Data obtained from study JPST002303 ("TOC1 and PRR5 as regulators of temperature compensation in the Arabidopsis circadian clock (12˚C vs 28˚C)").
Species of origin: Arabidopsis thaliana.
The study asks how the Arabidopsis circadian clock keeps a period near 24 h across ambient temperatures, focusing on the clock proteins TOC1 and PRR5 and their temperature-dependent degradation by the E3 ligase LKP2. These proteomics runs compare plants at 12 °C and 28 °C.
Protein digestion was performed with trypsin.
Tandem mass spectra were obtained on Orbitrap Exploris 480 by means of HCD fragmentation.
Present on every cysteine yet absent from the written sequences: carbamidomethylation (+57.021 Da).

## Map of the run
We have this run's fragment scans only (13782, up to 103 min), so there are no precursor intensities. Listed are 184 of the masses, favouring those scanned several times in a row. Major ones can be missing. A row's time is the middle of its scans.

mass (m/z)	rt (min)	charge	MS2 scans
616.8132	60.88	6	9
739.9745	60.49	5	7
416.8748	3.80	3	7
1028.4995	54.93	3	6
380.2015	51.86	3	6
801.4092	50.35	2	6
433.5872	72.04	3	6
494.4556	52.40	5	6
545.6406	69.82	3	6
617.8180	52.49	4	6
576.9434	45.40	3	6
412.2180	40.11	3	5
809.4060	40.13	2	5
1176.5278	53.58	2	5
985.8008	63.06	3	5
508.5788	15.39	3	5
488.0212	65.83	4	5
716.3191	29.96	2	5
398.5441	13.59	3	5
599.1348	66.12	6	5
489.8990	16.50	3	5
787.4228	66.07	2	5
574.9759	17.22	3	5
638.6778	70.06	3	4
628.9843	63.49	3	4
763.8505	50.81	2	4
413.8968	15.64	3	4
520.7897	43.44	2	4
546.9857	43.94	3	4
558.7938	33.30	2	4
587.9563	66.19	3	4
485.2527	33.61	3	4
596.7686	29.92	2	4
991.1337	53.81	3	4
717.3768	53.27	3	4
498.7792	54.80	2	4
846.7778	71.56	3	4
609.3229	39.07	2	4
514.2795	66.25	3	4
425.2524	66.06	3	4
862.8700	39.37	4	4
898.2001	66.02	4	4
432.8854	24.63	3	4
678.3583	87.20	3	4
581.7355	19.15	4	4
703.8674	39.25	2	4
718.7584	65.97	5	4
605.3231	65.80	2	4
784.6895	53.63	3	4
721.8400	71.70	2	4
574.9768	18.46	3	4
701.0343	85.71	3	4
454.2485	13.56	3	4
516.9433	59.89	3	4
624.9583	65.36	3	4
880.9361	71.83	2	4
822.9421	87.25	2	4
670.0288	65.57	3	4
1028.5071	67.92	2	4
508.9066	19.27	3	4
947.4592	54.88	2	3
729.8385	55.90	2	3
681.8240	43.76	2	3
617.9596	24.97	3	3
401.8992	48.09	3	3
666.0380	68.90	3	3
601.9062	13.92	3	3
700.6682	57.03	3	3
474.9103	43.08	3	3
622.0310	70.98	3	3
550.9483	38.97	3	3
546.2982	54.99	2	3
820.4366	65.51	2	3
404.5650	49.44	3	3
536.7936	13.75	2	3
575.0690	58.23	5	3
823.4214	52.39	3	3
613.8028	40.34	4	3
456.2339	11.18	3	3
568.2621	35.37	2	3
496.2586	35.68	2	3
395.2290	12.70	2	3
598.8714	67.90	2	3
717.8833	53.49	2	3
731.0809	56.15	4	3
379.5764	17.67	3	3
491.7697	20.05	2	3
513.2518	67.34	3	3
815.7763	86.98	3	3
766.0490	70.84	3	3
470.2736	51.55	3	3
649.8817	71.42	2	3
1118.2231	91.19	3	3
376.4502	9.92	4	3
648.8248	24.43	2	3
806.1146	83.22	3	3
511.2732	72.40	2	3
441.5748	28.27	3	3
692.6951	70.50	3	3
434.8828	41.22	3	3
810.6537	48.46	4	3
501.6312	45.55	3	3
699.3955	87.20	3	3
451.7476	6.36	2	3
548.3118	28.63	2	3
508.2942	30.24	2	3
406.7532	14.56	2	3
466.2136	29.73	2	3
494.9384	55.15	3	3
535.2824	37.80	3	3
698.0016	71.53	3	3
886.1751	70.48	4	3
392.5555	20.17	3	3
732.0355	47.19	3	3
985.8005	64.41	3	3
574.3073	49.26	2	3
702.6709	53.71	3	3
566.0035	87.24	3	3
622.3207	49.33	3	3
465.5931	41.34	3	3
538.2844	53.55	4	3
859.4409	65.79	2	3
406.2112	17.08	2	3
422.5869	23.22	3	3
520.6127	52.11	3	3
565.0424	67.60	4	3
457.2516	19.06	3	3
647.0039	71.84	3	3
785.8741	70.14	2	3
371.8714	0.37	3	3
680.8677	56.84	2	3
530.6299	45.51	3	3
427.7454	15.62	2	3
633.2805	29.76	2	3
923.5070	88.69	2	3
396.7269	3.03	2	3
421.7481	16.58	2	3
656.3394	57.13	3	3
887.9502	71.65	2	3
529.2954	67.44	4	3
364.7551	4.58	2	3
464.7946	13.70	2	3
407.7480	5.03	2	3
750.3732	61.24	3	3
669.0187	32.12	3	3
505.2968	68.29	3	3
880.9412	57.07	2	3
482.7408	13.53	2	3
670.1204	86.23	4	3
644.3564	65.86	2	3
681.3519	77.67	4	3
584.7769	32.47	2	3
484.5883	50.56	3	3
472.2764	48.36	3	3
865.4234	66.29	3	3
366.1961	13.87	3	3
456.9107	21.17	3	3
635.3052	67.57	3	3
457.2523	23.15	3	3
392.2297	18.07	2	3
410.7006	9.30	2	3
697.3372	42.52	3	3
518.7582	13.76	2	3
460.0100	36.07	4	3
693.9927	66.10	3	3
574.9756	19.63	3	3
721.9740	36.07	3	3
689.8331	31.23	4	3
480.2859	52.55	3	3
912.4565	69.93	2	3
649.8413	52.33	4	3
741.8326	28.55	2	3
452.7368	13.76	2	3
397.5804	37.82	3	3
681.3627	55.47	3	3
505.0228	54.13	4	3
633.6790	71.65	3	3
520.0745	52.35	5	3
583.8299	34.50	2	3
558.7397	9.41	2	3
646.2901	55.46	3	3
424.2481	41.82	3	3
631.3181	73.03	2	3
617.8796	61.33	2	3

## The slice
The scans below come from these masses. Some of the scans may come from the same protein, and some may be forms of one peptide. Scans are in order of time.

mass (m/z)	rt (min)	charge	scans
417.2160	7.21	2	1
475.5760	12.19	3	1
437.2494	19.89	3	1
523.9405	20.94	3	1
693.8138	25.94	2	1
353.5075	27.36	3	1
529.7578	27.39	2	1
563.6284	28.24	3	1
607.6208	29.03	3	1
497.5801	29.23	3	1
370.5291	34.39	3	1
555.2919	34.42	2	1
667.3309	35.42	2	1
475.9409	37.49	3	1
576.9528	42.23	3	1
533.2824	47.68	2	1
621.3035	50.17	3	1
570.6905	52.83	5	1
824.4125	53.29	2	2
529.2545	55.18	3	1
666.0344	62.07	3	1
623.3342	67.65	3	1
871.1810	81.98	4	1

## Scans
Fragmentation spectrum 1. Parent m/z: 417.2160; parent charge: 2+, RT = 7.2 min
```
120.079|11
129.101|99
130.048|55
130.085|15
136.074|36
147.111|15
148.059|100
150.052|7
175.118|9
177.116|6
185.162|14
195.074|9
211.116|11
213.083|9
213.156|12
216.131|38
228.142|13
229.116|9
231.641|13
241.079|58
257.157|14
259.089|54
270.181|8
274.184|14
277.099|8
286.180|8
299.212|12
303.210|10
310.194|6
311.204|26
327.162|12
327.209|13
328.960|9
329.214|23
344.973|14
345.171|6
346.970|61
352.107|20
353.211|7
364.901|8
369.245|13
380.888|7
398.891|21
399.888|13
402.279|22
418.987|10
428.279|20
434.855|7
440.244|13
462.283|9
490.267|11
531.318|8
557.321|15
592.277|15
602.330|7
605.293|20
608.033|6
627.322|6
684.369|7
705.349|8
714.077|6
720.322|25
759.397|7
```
Matched peaks:
| m/z | ion |
|---|---|
| 148.06 | y1+ +E |
| 277.10 | y2+ +E |
| 216.13 | b2+ +SK |
| 329.21 | b3+ +I |
| 428.28 | b4+ +V |
| 557.32 | b5+ +E |
| 130.05 | y1-H2O+ |
| 259.09 | y2-H2O+ |
| 311.20 | b3-H2O+ |
Match: SKIVEEE [98%]
Probably co-isolated: ARVYDDEVRK, 3+, precursor 417.55. Ions: y1+ 147.11, b2+ 228.14, y2+ 303.21, b3+ 327.21, y3+ 402.28, b4+ 490.27, y4+ 531.32, b5+ 605.29, b6+ 720.32

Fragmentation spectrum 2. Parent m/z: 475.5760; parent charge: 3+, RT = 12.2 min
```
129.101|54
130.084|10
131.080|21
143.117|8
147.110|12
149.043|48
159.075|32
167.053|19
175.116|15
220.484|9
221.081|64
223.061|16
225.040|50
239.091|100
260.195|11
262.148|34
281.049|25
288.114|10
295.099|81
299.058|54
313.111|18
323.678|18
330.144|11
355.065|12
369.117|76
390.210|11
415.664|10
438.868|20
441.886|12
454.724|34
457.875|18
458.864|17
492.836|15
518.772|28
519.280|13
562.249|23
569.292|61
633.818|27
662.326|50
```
Matched peaks:
| m/z | ion |
|---|---|
| 175.12 | y1+ +R |
| 262.15 | y2+ +S |
| 323.68 | y5++ +RVE |
| 454.72 | y7++ +FD |
| 518.77 | y8++ +K |
| 569.29 | y9++ +T |
| 633.82 | y10++ +E |
| 662.33 | y11++ +G |
| 441.89 | y11+++ |
| 159.08 | b2+ +TG |
| 288.11 | b3+ +E |
| 131.08 | a2+ |
Match: TGETKFDRVESR [99%]

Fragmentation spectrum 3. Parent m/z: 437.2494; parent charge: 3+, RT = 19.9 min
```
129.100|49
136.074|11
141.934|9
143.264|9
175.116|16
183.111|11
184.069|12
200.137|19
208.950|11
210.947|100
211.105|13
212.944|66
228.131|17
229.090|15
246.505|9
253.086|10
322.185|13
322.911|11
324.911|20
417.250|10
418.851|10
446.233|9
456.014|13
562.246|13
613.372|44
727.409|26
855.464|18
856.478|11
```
Matched peaks:
| m/z | ion |
|---|---|
| 175.12 | y1+ +R |
| 417.25 | y3+ +NK |
| 613.37 | y5+ +PV |
| 727.41 | y6+ +N |
| 855.46 | y7+ +Q |
| 228.13 | b2+ +LN |
| 211.11 | b2-NH3+ |
| 200.14 | a2+ |
Match: LNNLQNPVNKR [99%]

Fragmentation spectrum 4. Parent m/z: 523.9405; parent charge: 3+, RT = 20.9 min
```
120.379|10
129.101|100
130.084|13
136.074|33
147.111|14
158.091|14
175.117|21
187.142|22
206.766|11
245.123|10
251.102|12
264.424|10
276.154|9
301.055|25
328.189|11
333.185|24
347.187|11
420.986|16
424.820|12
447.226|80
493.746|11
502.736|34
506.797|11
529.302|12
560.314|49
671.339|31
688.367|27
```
Matched peaks:
| m/z | ion |
|---|---|
| 175.12 | y1+ +R |
| 333.19 | y3+ +AS |
| 447.23 | y4+ +N |
| 560.31 | y5+ +L |
| 688.37 | y6+ +Q |
| 129.10 | b2++ +KK |
| 158.09 | y1-NH3+ |
| 245.12 | y2-NH3+ |
| 671.34 | y6-NH3+ |
| 251.10 | internal YS |
| 136.07 | Imm-Y |
Match: KKIDYSM[Oxidation]QLNASR [99%]

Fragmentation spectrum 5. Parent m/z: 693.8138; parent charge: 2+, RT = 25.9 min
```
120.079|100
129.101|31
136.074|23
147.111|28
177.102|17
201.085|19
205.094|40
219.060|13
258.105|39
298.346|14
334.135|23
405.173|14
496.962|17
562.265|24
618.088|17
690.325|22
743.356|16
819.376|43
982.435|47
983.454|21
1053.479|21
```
Matched peaks:
| m/z | ion |
|---|---|
| 147.11 | y1+ +K |
| 690.33 | y6+ |
| 819.38 | y7+ +E |
| 982.44 | y8+ +Y |
| 1053.48 | y9+ +A |
| 205.09 | b2+ +FG |
| 334.14 | b3+ +E |
| 405.17 | b4+ +A |
| 129.10 | y1-H2O+ |
| 177.10 | a2+ |
| 201.09 | internal EA |
| 258.11 | internal EQ |
| 120.08 | Imm-F |
| 136.07 | Imm-Y |
Match: FGEAYEQTENAK [90%]

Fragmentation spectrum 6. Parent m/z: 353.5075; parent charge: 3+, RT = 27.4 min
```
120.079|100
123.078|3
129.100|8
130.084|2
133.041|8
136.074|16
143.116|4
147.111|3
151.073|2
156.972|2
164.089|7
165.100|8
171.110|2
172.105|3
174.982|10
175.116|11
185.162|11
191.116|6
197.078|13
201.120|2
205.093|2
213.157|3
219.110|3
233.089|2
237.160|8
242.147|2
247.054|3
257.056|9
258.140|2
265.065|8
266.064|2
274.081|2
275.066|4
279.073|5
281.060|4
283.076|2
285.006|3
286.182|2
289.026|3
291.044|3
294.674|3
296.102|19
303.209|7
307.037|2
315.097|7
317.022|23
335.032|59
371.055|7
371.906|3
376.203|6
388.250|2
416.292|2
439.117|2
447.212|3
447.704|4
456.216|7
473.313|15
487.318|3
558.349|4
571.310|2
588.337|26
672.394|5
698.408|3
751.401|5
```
Matched peaks:
| m/z | ion |
|---|---|
| 175.12 | y1+ +R |
| 303.21 | y2+ +K |
| 416.29 | y3+ +L |
| 473.31 | y4+ +G |
| 237.16 | y4++ |
| 588.34 | y5+ +D |
| 294.67 | y5++ |
| 751.40 | y6+ +Y |
| 376.20 | y6++ |
| 456.22 | y7++ +C |
| 286.18 | y2-NH3+ |
| 571.31 | y5-NH3+ |
| 447.21 | y7-H2O++ |
| 447.70 | y7-NH3++ |
| 143.12 | internal GL-CO |
| 171.11 | internal GL |
| 120.08 | Imm-F |
| 133.04 | Imm-C(cam) |
| 136.07 | Imm-Y |
Match: FCYDGLKR [99%]

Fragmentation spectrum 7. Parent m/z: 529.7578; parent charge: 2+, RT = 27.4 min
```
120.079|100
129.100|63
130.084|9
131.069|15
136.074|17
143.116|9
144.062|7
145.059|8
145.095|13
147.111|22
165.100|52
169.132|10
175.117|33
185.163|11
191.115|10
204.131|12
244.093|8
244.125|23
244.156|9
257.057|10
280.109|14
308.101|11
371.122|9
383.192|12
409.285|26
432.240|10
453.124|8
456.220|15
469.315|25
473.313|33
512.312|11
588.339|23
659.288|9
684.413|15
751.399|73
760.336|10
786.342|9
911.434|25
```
The same neutral mass as scan 6, at another charge and at about the same time. Shared peaks include scan 6's y1+, y4+, y5+, y6+ and y7++.
Matched peaks:
| m/z | ion |
|---|---|
| 175.12 | y1+ +R |
| 473.31 | y4+ +GLK |
| 588.34 | y5+ +D |
| 751.40 | y6+ +Y |
| 911.43 | y7+ +C |
| 456.22 | y7++ |
| 308.10 | b2+ +FC |
| 280.11 | a2+ |
| 120.08 | Imm-F |
| 136.07 | Imm-Y |
Match: FCYDGLKR [99%]

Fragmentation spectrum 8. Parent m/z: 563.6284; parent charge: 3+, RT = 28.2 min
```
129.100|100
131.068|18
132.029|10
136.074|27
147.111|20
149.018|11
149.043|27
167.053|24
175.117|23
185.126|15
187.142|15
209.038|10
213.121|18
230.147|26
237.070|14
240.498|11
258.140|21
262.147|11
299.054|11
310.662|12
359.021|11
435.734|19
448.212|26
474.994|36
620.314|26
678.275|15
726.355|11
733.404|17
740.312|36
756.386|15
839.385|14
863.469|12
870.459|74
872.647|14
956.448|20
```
Matched peaks:
| m/z | ion |
|---|---|
| 147.11 | y1+ +K |
| 620.31 | y6+ |
| 310.66 | y6++ |
| 733.40 | y7+ +I |
| 129.10 | b2++ +KK |
| 756.39 | b7+ |
| 956.45 | b9+ +AE |
| 258.14 | y2-H2O+ |
Match: KKPSDEAAEISGTVEK [90%]

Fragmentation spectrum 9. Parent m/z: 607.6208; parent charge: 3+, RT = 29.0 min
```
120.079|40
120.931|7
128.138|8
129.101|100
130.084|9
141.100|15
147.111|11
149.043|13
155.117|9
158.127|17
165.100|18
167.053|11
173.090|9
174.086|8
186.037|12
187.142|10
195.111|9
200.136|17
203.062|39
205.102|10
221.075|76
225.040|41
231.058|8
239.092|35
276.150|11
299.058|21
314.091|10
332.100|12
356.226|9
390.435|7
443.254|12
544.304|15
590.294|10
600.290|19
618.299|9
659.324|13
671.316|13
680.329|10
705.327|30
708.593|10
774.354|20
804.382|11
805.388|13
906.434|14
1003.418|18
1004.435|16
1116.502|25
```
Matched peaks:
| m/z | ion |
|---|---|
| 221.08 | y2+ +DS |
| 705.33 | y6+ |
| 443.25 | b5+ |
| 544.30 | b6+ +T |
| 659.32 | b7+ +D |
| 774.35 | b8+ +D |
| 1003.42 | b10+ +ND |
| 1116.50 | b11+ +I |
| 203.06 | y2-H2O+ |
| 332.10 | y3-H2O+ |
| 671.32 | b13-NH3++ |
| 356.23 | internal IKN |
Match: KTAAATDDNDIKNIEDS [90%]

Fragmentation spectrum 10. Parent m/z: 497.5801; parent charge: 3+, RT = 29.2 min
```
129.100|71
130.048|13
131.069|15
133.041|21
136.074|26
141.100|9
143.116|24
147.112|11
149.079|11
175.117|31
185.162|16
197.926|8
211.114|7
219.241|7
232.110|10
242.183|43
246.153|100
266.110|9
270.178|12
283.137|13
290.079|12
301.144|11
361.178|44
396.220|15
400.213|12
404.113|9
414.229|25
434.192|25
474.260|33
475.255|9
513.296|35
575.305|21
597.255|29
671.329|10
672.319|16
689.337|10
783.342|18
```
Matched peaks:
| m/z | ion |
|---|---|
| 175.12 | y1+ +R |
| 246.15 | y2+ +A |
| 361.18 | y3+ +D |
| 474.26 | y4+ +L |
| 575.31 | y5+ +T |
| 301.14 | b3+ +DGK |
| 414.23 | b4+ +I |
| 513.30 | b5+ +V |
| 672.32 | y6-NH3+ |
| 283.14 | b3-H2O+ |
| 396.22 | b4-H2O+ |
| 242.18 | internal KI |
| 290.08 | internal CE |
| 133.04 | Imm-C(cam) |
Match: DGKIVCENTLDAR [99%]

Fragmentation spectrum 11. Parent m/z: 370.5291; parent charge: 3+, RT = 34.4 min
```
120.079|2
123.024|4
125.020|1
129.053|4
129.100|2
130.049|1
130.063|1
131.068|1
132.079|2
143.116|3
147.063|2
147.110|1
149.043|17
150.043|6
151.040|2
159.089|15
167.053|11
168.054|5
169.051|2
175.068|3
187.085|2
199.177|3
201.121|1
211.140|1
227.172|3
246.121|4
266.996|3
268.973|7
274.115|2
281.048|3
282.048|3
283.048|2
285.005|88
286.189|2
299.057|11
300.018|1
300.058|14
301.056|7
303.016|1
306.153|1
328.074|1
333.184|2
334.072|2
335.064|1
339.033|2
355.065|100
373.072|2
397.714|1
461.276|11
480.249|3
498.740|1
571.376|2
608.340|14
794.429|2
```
Matched peaks:
| m/z | ion |
|---|---|
| 147.11 | y1+ +K |
| 461.28 | y4+ +GTR |
| 608.34 | y5+ +F |
| 794.43 | y6+ +W |
| 397.71 | y6++ |
| 498.74 | y8++ +DS |
| 129.10 | y1-H2O+ |
| 201.12 | a2+ |
| 120.08 | Imm-F |
| 159.09 | Imm-W |
Match: IDSWFGTRK [90%]

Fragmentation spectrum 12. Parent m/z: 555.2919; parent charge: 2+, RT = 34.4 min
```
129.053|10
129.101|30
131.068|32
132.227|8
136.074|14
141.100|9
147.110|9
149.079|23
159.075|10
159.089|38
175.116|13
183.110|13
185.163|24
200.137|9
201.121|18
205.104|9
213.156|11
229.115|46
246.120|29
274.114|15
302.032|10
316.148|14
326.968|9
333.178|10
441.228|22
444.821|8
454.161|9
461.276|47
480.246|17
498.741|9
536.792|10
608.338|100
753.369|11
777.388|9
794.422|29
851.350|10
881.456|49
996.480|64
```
The same neutral mass as scan 11, at another charge and at about the same time. Recurring here: that scan's y1+, y4+, y5+, y6+ and y8++.
Matched peaks:
| m/z | ion |
|---|---|
| 147.11 | y1+ +K |
| 461.28 | y4+ +GTR |
| 608.34 | y5+ +F |
| 794.42 | y6+ +W |
| 881.46 | y7+ +S |
| 441.23 | y7++ |
| 996.48 | y8+ +D |
| 498.74 | y8++ |
| 229.12 | b2+ +ID |
| 316.15 | b3+ +S |
| 129.10 | y1-H2O+ |
| 777.39 | y6-NH3+ |
| 201.12 | a2+ |
| 159.09 | Imm-W |
Match: IDSWFGTRK [99%]

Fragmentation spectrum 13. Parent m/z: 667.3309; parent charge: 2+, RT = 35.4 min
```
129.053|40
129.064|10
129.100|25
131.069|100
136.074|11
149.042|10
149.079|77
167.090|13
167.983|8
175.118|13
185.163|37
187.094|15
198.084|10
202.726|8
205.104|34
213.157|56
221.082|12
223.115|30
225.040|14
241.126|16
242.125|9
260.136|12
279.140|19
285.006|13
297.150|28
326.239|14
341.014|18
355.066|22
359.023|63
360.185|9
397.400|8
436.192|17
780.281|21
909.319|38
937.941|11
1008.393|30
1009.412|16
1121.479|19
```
Matched peaks:
| m/z | ion |
|---|---|
| 175.12 | y1+ +R |
| 436.19 | y3+ +CT |
| 780.28 | y6+ +NDD |
| 909.32 | y7+ +E |
| 1008.39 | y8+ +V |
| 1121.48 | y9+ +L |
| 213.16 | b2+ +VL |
| 326.24 | b3+ +L |
| 185.16 | a2+ |
Match: VLLVENDDCTR [90%]

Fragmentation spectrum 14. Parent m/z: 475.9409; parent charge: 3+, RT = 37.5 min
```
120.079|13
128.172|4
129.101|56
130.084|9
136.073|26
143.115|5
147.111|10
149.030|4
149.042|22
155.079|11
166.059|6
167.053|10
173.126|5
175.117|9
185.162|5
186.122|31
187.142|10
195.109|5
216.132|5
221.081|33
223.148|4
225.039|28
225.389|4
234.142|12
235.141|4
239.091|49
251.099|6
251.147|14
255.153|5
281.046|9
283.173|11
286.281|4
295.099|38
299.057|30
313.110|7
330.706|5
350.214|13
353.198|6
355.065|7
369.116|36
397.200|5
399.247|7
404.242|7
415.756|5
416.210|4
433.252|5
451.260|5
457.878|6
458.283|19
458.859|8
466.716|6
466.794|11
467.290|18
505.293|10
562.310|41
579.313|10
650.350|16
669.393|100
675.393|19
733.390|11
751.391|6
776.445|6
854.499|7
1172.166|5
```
Matched peaks:
| m/z | ion |
|---|---|
| 147.11 | y1+ +K |
| 234.14 | y2+ +S |
| 404.24 | y4+ +GL |
| 505.29 | y5+ +T |
| 562.31 | y6+ +G |
| 675.39 | y7+ +L |
| 776.45 | y8+ +T |
| 251.15 | b2+ +IH |
| 350.21 | b3+ +V |
| 451.26 | b4+ +T |
| 579.31 | b5+ +Q |
| 650.35 | b6+ +A |
| 751.39 | b7+ +T |
| 129.10 | y1-H2O+ |
| 130.08 | y1-NH3+ |
| 216.13 | y2-H2O+ |
| 433.25 | b4-H2O+ |
| 733.39 | b7-H2O+ |
Match: IHVTQATLGTGLSK [99%]

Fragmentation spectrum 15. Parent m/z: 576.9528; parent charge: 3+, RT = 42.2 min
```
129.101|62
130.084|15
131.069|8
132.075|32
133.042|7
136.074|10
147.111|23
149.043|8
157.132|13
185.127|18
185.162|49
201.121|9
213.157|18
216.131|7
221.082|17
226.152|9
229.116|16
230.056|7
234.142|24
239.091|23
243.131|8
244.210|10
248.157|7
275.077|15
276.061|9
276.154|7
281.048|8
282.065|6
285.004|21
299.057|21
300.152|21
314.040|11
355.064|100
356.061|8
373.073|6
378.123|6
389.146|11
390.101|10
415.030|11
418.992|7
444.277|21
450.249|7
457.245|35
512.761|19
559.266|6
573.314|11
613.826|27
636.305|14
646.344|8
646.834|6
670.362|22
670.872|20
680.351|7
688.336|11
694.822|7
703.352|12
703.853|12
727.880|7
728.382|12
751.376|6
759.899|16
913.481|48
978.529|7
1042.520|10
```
Matched peaks:
| m/z | ion |
|---|---|
| 147.11 | y1+ +K |
| 234.14 | y2+ +S |
| 444.28 | y4+ +PL |
| 573.31 | y5+ +E |
| 688.34 | y6+ +D |
| 913.48 | y8+ +PK |
| 457.25 | y8++ |
| 1042.52 | y9+ +E |
| 613.83 | y11++ +AL |
| 670.36 | y12++ +L |
| 727.88 | y13++ +D |
| 275.08 | b2+ +NC |
| 390.10 | b3+ +D |
| 129.10 | y1-H2O+ |
| 130.08 | y1-NH3+ |
| 216.13 | y2-H2O+ |
| 512.76 | y9-H2O++ |
| 373.07 | b3-NH3+ |
| 300.15 | internal DLA |
| 389.15 | internal CDL |
| 680.35 | internal PKDEPL |
| 133.04 | Imm-C(cam) |
Match: NCDLALEPKDEPLSK [99%]

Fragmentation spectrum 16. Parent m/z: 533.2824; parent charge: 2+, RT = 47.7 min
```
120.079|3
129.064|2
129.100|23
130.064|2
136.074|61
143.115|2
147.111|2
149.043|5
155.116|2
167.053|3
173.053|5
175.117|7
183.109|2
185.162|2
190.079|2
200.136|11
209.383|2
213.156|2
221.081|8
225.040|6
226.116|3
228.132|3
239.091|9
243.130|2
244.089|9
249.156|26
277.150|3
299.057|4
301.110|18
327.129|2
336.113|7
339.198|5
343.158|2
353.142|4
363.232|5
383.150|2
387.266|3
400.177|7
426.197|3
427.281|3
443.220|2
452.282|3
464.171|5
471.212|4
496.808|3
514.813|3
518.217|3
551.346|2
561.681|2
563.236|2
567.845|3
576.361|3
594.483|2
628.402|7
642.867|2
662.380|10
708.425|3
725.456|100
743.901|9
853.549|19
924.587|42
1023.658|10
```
Matched peaks: -
Match: not identified

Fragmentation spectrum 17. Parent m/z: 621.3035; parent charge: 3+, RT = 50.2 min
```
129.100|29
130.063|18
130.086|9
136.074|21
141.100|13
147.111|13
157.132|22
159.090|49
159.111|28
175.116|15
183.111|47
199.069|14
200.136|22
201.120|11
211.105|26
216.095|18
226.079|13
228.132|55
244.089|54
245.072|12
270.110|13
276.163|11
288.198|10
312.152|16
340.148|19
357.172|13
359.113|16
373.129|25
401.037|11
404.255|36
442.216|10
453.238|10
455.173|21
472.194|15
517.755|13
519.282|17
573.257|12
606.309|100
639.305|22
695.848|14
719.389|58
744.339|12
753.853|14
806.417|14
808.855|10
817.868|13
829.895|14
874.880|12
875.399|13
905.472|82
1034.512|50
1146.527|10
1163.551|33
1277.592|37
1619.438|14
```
Matched peaks:
| m/z | ion |
|---|---|
| 175.12 | y1+ +R |
| 276.16 | y2+ +T |
| 404.26 | y3+ +K |
| 519.28 | y4+ +D |
| 606.31 | y5+ +S |
| 719.39 | y6+ +I |
| 905.47 | y7+ +W |
| 453.24 | y7++ |
| 1034.51 | y8+ +E |
| 517.76 | y8++ |
| 1163.55 | y9+ +E |
| 1277.59 | y10+ +N |
| 639.31 | y10++ |
| 695.85 | y11++ +I |
| 817.87 | y13++ +ED |
| 228.13 | b2+ +LN |
| 357.17 | b3+ +E |
| 472.19 | b4+ +D |
| 1146.53 | y9-NH3+ |
| 744.34 | y12-H2O++ |
| 211.11 | b2-NH3+ |
| 340.15 | b3-NH3+ |
| 455.17 | b4-NH3+ |
| 200.14 | a2+ |
| 183.11 | internal IS-H2O |
| 201.12 | internal IS |
| 216.10 | internal NE-CO |
| 226.08 | internal NE-H2O |
| 244.09 | internal NE |
| 245.07 | internal ED |
| 359.11 | internal NED |
| 373.13 | internal NEE |
| 159.09 | Imm-W |
Match: LNEDINEEWISDKTR [99%]

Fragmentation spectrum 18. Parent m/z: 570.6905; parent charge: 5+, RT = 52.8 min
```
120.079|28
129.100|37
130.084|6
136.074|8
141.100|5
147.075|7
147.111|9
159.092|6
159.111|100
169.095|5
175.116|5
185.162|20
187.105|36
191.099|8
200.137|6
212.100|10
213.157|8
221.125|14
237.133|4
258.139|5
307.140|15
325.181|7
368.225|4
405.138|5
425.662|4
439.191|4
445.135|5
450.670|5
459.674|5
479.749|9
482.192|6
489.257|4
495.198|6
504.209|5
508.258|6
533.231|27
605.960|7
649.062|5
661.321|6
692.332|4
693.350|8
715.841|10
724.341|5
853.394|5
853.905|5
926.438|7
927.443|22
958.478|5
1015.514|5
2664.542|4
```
Matched peaks:
| m/z | ion |
|---|---|
| 147.11 | y1+ +K |
| 307.14 | y2+ +C |
| 533.23 | y4+ +PE |
| 661.32 | y5+ +K |
| 479.75 | y8++ +PSL |
| 1015.51 | y9+ +G |
| 508.26 | y9++ |
| 605.96 | y16+++ |
| 187.11 | b2+ +SV |
| 258.14 | b3+ +A |
| 129.10 | y1-H2O+ |
| 130.08 | y1-NH3+ |
| 169.10 | b2-H2O+ |
| 715.84 | b13-H2O++ |
| 159.11 | a2+ |
| 185.16 | internal LV-CO |
| 212.10 | internal PN |
| 213.16 | internal LV |
| 237.13 | internal VH |
| 325.18 | internal PNL |
| 120.08 | Imm-F |
Match: SVAPNLVHTDEREPAAFGPSLKPECK [90%]

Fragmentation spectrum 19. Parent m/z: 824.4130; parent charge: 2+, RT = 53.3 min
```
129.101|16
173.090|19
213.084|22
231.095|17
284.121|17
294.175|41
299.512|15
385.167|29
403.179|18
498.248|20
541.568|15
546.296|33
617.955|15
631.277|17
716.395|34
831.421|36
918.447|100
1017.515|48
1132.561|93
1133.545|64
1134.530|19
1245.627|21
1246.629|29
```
Matched peaks:
| m/z | ion |
|---|---|
| 546.30 | y5+ |
| 716.40 | y7+ +AV |
| 831.42 | y8+ +D |
| 918.45 | y9+ +S |
| 1017.52 | y10+ +V |
| 1132.56 | y11+ +D |
| 1245.63 | y12+ +I |
| 173.09 | b2+ +AT |
| 403.18 | b4+ +ET |
| 631.28 | b6+ +ID |
| 284.12 | b3-H2O+ |
| 385.17 | b4-H2O+ |
| 498.25 | b5-H2O+ |
| 213.08 | internal TE-H2O |
| 231.10 | internal TE |
| 1246.63 | y12+ isotope |
Match: ATETIDVSDAVGSNIR [99%]

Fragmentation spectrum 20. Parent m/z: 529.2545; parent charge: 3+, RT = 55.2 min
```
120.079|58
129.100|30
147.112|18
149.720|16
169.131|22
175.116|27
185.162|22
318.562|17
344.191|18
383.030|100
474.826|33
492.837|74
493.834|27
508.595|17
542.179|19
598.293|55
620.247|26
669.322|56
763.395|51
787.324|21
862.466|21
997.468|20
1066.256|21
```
Matched peaks:
| m/z | ion |
|---|---|
| 175.12 | y1+ +R |
| 598.29 | y4+ +FFE |
| 620.25 | b6+ |
| 787.32 | b8-NH3+ |
| 120.08 | Imm-F |
Match: KSDDSSPSIAFFER [60%]

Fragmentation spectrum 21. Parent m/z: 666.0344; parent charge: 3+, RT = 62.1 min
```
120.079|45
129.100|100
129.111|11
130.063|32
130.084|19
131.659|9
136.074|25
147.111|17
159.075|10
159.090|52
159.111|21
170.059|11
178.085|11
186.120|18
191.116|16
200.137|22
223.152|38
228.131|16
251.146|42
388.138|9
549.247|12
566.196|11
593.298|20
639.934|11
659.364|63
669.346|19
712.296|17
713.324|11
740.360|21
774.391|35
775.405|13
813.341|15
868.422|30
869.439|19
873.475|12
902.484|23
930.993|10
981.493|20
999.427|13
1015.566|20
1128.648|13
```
Matched peaks:
| m/z | ion |
|---|---|
| 147.11 | y1+ +K |
| 659.36 | y6+ |
| 774.39 | y7+ +D |
| 902.48 | y8+ +K |
| 1015.57 | y9+ +I |
| 1128.65 | y10+ +L |
| 251.15 | b2+ +HL |
| 593.30 | b5+ +NLD |
| 740.36 | b6+ +F |
| 868.42 | b7+ +Q |
| 129.10 | y1-H2O+ |
| 130.08 | y1-NH3+ |
| 223.15 | a2+ |
| 159.08 | internal TG |
| 186.12 | internal GK |
| 200.14 | internal LN-CO |
| 228.13 | internal LN |
| 120.08 | Imm-F |
Match: HLNLDFQLIKDPETGKK [99%]

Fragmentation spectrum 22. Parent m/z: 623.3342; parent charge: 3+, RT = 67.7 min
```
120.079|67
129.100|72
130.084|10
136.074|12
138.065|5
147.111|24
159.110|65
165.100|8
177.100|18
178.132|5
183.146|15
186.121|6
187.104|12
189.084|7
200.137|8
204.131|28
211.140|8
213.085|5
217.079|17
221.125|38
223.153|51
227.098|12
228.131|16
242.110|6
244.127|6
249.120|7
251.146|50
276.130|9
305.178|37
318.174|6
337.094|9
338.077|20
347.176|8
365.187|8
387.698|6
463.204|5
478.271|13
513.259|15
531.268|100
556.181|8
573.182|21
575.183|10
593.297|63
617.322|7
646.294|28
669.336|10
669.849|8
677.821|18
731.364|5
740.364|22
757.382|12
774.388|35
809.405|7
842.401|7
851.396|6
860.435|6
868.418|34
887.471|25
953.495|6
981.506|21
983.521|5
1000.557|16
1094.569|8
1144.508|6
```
Against scan 21, this peptide measures about 128.10 Da lighter. Shared peaks include that scan's b2+, b5+, b6+, b7+ and y1+. Shifted by that mass: scan 21's y6+ to 531.27 (y5+ here), y7+ to 646.29 (y6+ here), y8+ to 774.39 (y7+ here), y9+ to 887.47 (y8+ here), y10+ to 1000.56 (y9+ here).
Matched peaks:
| m/z | ion |
|---|---|
| 147.11 | y1+ +K |
| 204.13 | y2+ +G |
| 305.18 | y3+ +T |
| 531.27 | y5+ +PE |
| 646.29 | y6+ +D |
| 774.39 | y7+ +K |
| 387.70 | y7++ |
| 887.47 | y8+ +I |
| 1000.56 | y9+ +L |
| 251.15 | b2+ +HL |
| 365.19 | b3+ +N |
| 478.27 | b4+ +L |
| 593.30 | b5+ +D |
| 740.36 | b6+ +F |
| 868.42 | b7+ +Q |
| 981.51 | b8+ +L |
| 129.10 | y1-H2O+ |
| 130.08 | y1-NH3+ |
| 186.12 | y2-H2O+ |
| 187.10 | y2-NH3+ |
| 513.26 | y5-H2O+ |
| 983.52 | y9-NH3+ |
| 347.18 | b3-H2O+ |
| 851.40 | b7-NH3+ |
| 223.15 | a2+ |
| 617.32 | prec-H2O+++ |
| 200.14 | internal LN-CO |
| 213.09 | internal DP |
| 227.10 | internal PE |
| 228.13 | internal LN |
| 244.13 | internal KD |
| 276.13 | internal FQ |
| 120.08 | Imm-F |
Match: HLNLDFQLIKDPETGK [99%]

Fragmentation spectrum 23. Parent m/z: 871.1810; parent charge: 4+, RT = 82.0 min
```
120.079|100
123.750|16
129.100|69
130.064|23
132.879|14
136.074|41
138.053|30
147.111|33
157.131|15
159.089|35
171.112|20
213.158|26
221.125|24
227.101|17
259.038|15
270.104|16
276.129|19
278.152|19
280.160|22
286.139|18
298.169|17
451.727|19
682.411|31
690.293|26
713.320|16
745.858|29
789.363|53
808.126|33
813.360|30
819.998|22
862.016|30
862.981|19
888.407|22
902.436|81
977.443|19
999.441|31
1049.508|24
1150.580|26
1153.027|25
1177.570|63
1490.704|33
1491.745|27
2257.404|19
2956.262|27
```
Matched peaks:
| m/z | ion |
|---|---|
| 147.11 | y1+ +K |
| 278.15 | y2+ +M |
| 1490.70 | y13+ |
| 745.86 | y13++ |
| 1153.03 | y21++ |
| 690.29 | b5+ |
| 789.36 | b6+ +V |
| 902.44 | b7+ +L |
| 451.73 | b7++ |
| 1049.51 | b8+ +F |
| 1177.57 | b9+ +Q |
| 129.10 | y1-H2O+ |
| 120.08 | Imm-F |
| 136.07 | Imm-Y |
Match: FRCPEVLFQPSLIGM[Oxidation]EAPGIHETTYNSIMK [90%]

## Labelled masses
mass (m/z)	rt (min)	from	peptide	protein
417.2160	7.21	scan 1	SKIVEEE	RPL9B
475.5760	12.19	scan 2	TGETKFDRVESR	APRR7
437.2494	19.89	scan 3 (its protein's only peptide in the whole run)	LNNLQNPVNKR	hypothetical protein (A0A178VYP2) (rests on one peptide)
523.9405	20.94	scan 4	KKIDYSM[Oxidation]QLNASR	VHA-E1 (or a close relative)
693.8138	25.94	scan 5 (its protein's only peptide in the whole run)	FGEAYEQTENAK	ASIL2 (rests on one peptide)
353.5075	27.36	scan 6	FCYDGLKR	EMB1467
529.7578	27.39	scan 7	FCYDGLKR	EMB1467
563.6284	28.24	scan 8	KKPSDEAAEISGTVEK	FKBP53
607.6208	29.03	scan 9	KTAAATDDNDIKNIEDS	APRR7
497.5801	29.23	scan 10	DGKIVCENTLDAR	VHA-E1 (or a close relative)
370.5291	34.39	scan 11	IDSWFGTRK	RPL9B
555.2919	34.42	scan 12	IDSWFGTRK	RPL9B
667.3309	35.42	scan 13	VLLVENDDCTR	APRR7
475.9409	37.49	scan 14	IHVTQATLGTGLSK	FKBP53
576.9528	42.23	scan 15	NCDLALEPKDEPLSK	APRR7
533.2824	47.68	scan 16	unlabelled	-
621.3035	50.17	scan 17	LNEDINEEWISDKTR	EMB1467
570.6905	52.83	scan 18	SVAPNLVHTDEREPAAFGPSLKPECK	EMB1467
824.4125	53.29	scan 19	ATETIDVSDAVGSNIR	EMB1467
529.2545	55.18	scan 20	KSDDSSPSIAFFER (uncertain)	ELP1, if the peptide is right
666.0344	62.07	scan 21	HLNLDFQLIKDPETGKK	RPL9B
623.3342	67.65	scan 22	HLNLDFQLIKDPETGK	RPL9B
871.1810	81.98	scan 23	FRCPEVLFQPSLIGM[Oxidation]EAPGIHETTYNSIMK	ACT7

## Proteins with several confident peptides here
- Scans 1, 11, 12, 21 and 22: 4 peptides of Large ribosomal subunit protein uL6z/uL6y (RPL9B, P49209). These scans cover residues 40-56, 60-68 and 188-194 of its 194 residues.
- Scans 2, 9, 13 and 15: 4 peptides of Two-component response regulator-like APRR7 (APRR7, Q93WK5). These scans cover residues 19-30, 80-90, 331-345 and 711-727 of its 727 residues.
- Scans 4 and 10: 2 peptides of V-type proton ATPase subunit E1 (VHA-E1, Q39258). These scans cover residues 66-78 and 196-208 of its 230 residues. Each could also come from a close relative.
- Scans 6, 7, 17, 18 and 19: 4 peptides of NADH dehydrogenase [ubiquinone] iron-sulfur protein 1, mitochondrial (EMB1467, Q9FGI6). These scans cover residues 289-304, 319-341 and 682-707 of its 748 residues.
- Scans 8 and 14: 2 peptides of Peptidyl-prolyl cis-trans isomerase FKBP53 (FKBP53, Q93ZG9). These scans cover residues 25-38 and 338-353 of its 477 residues.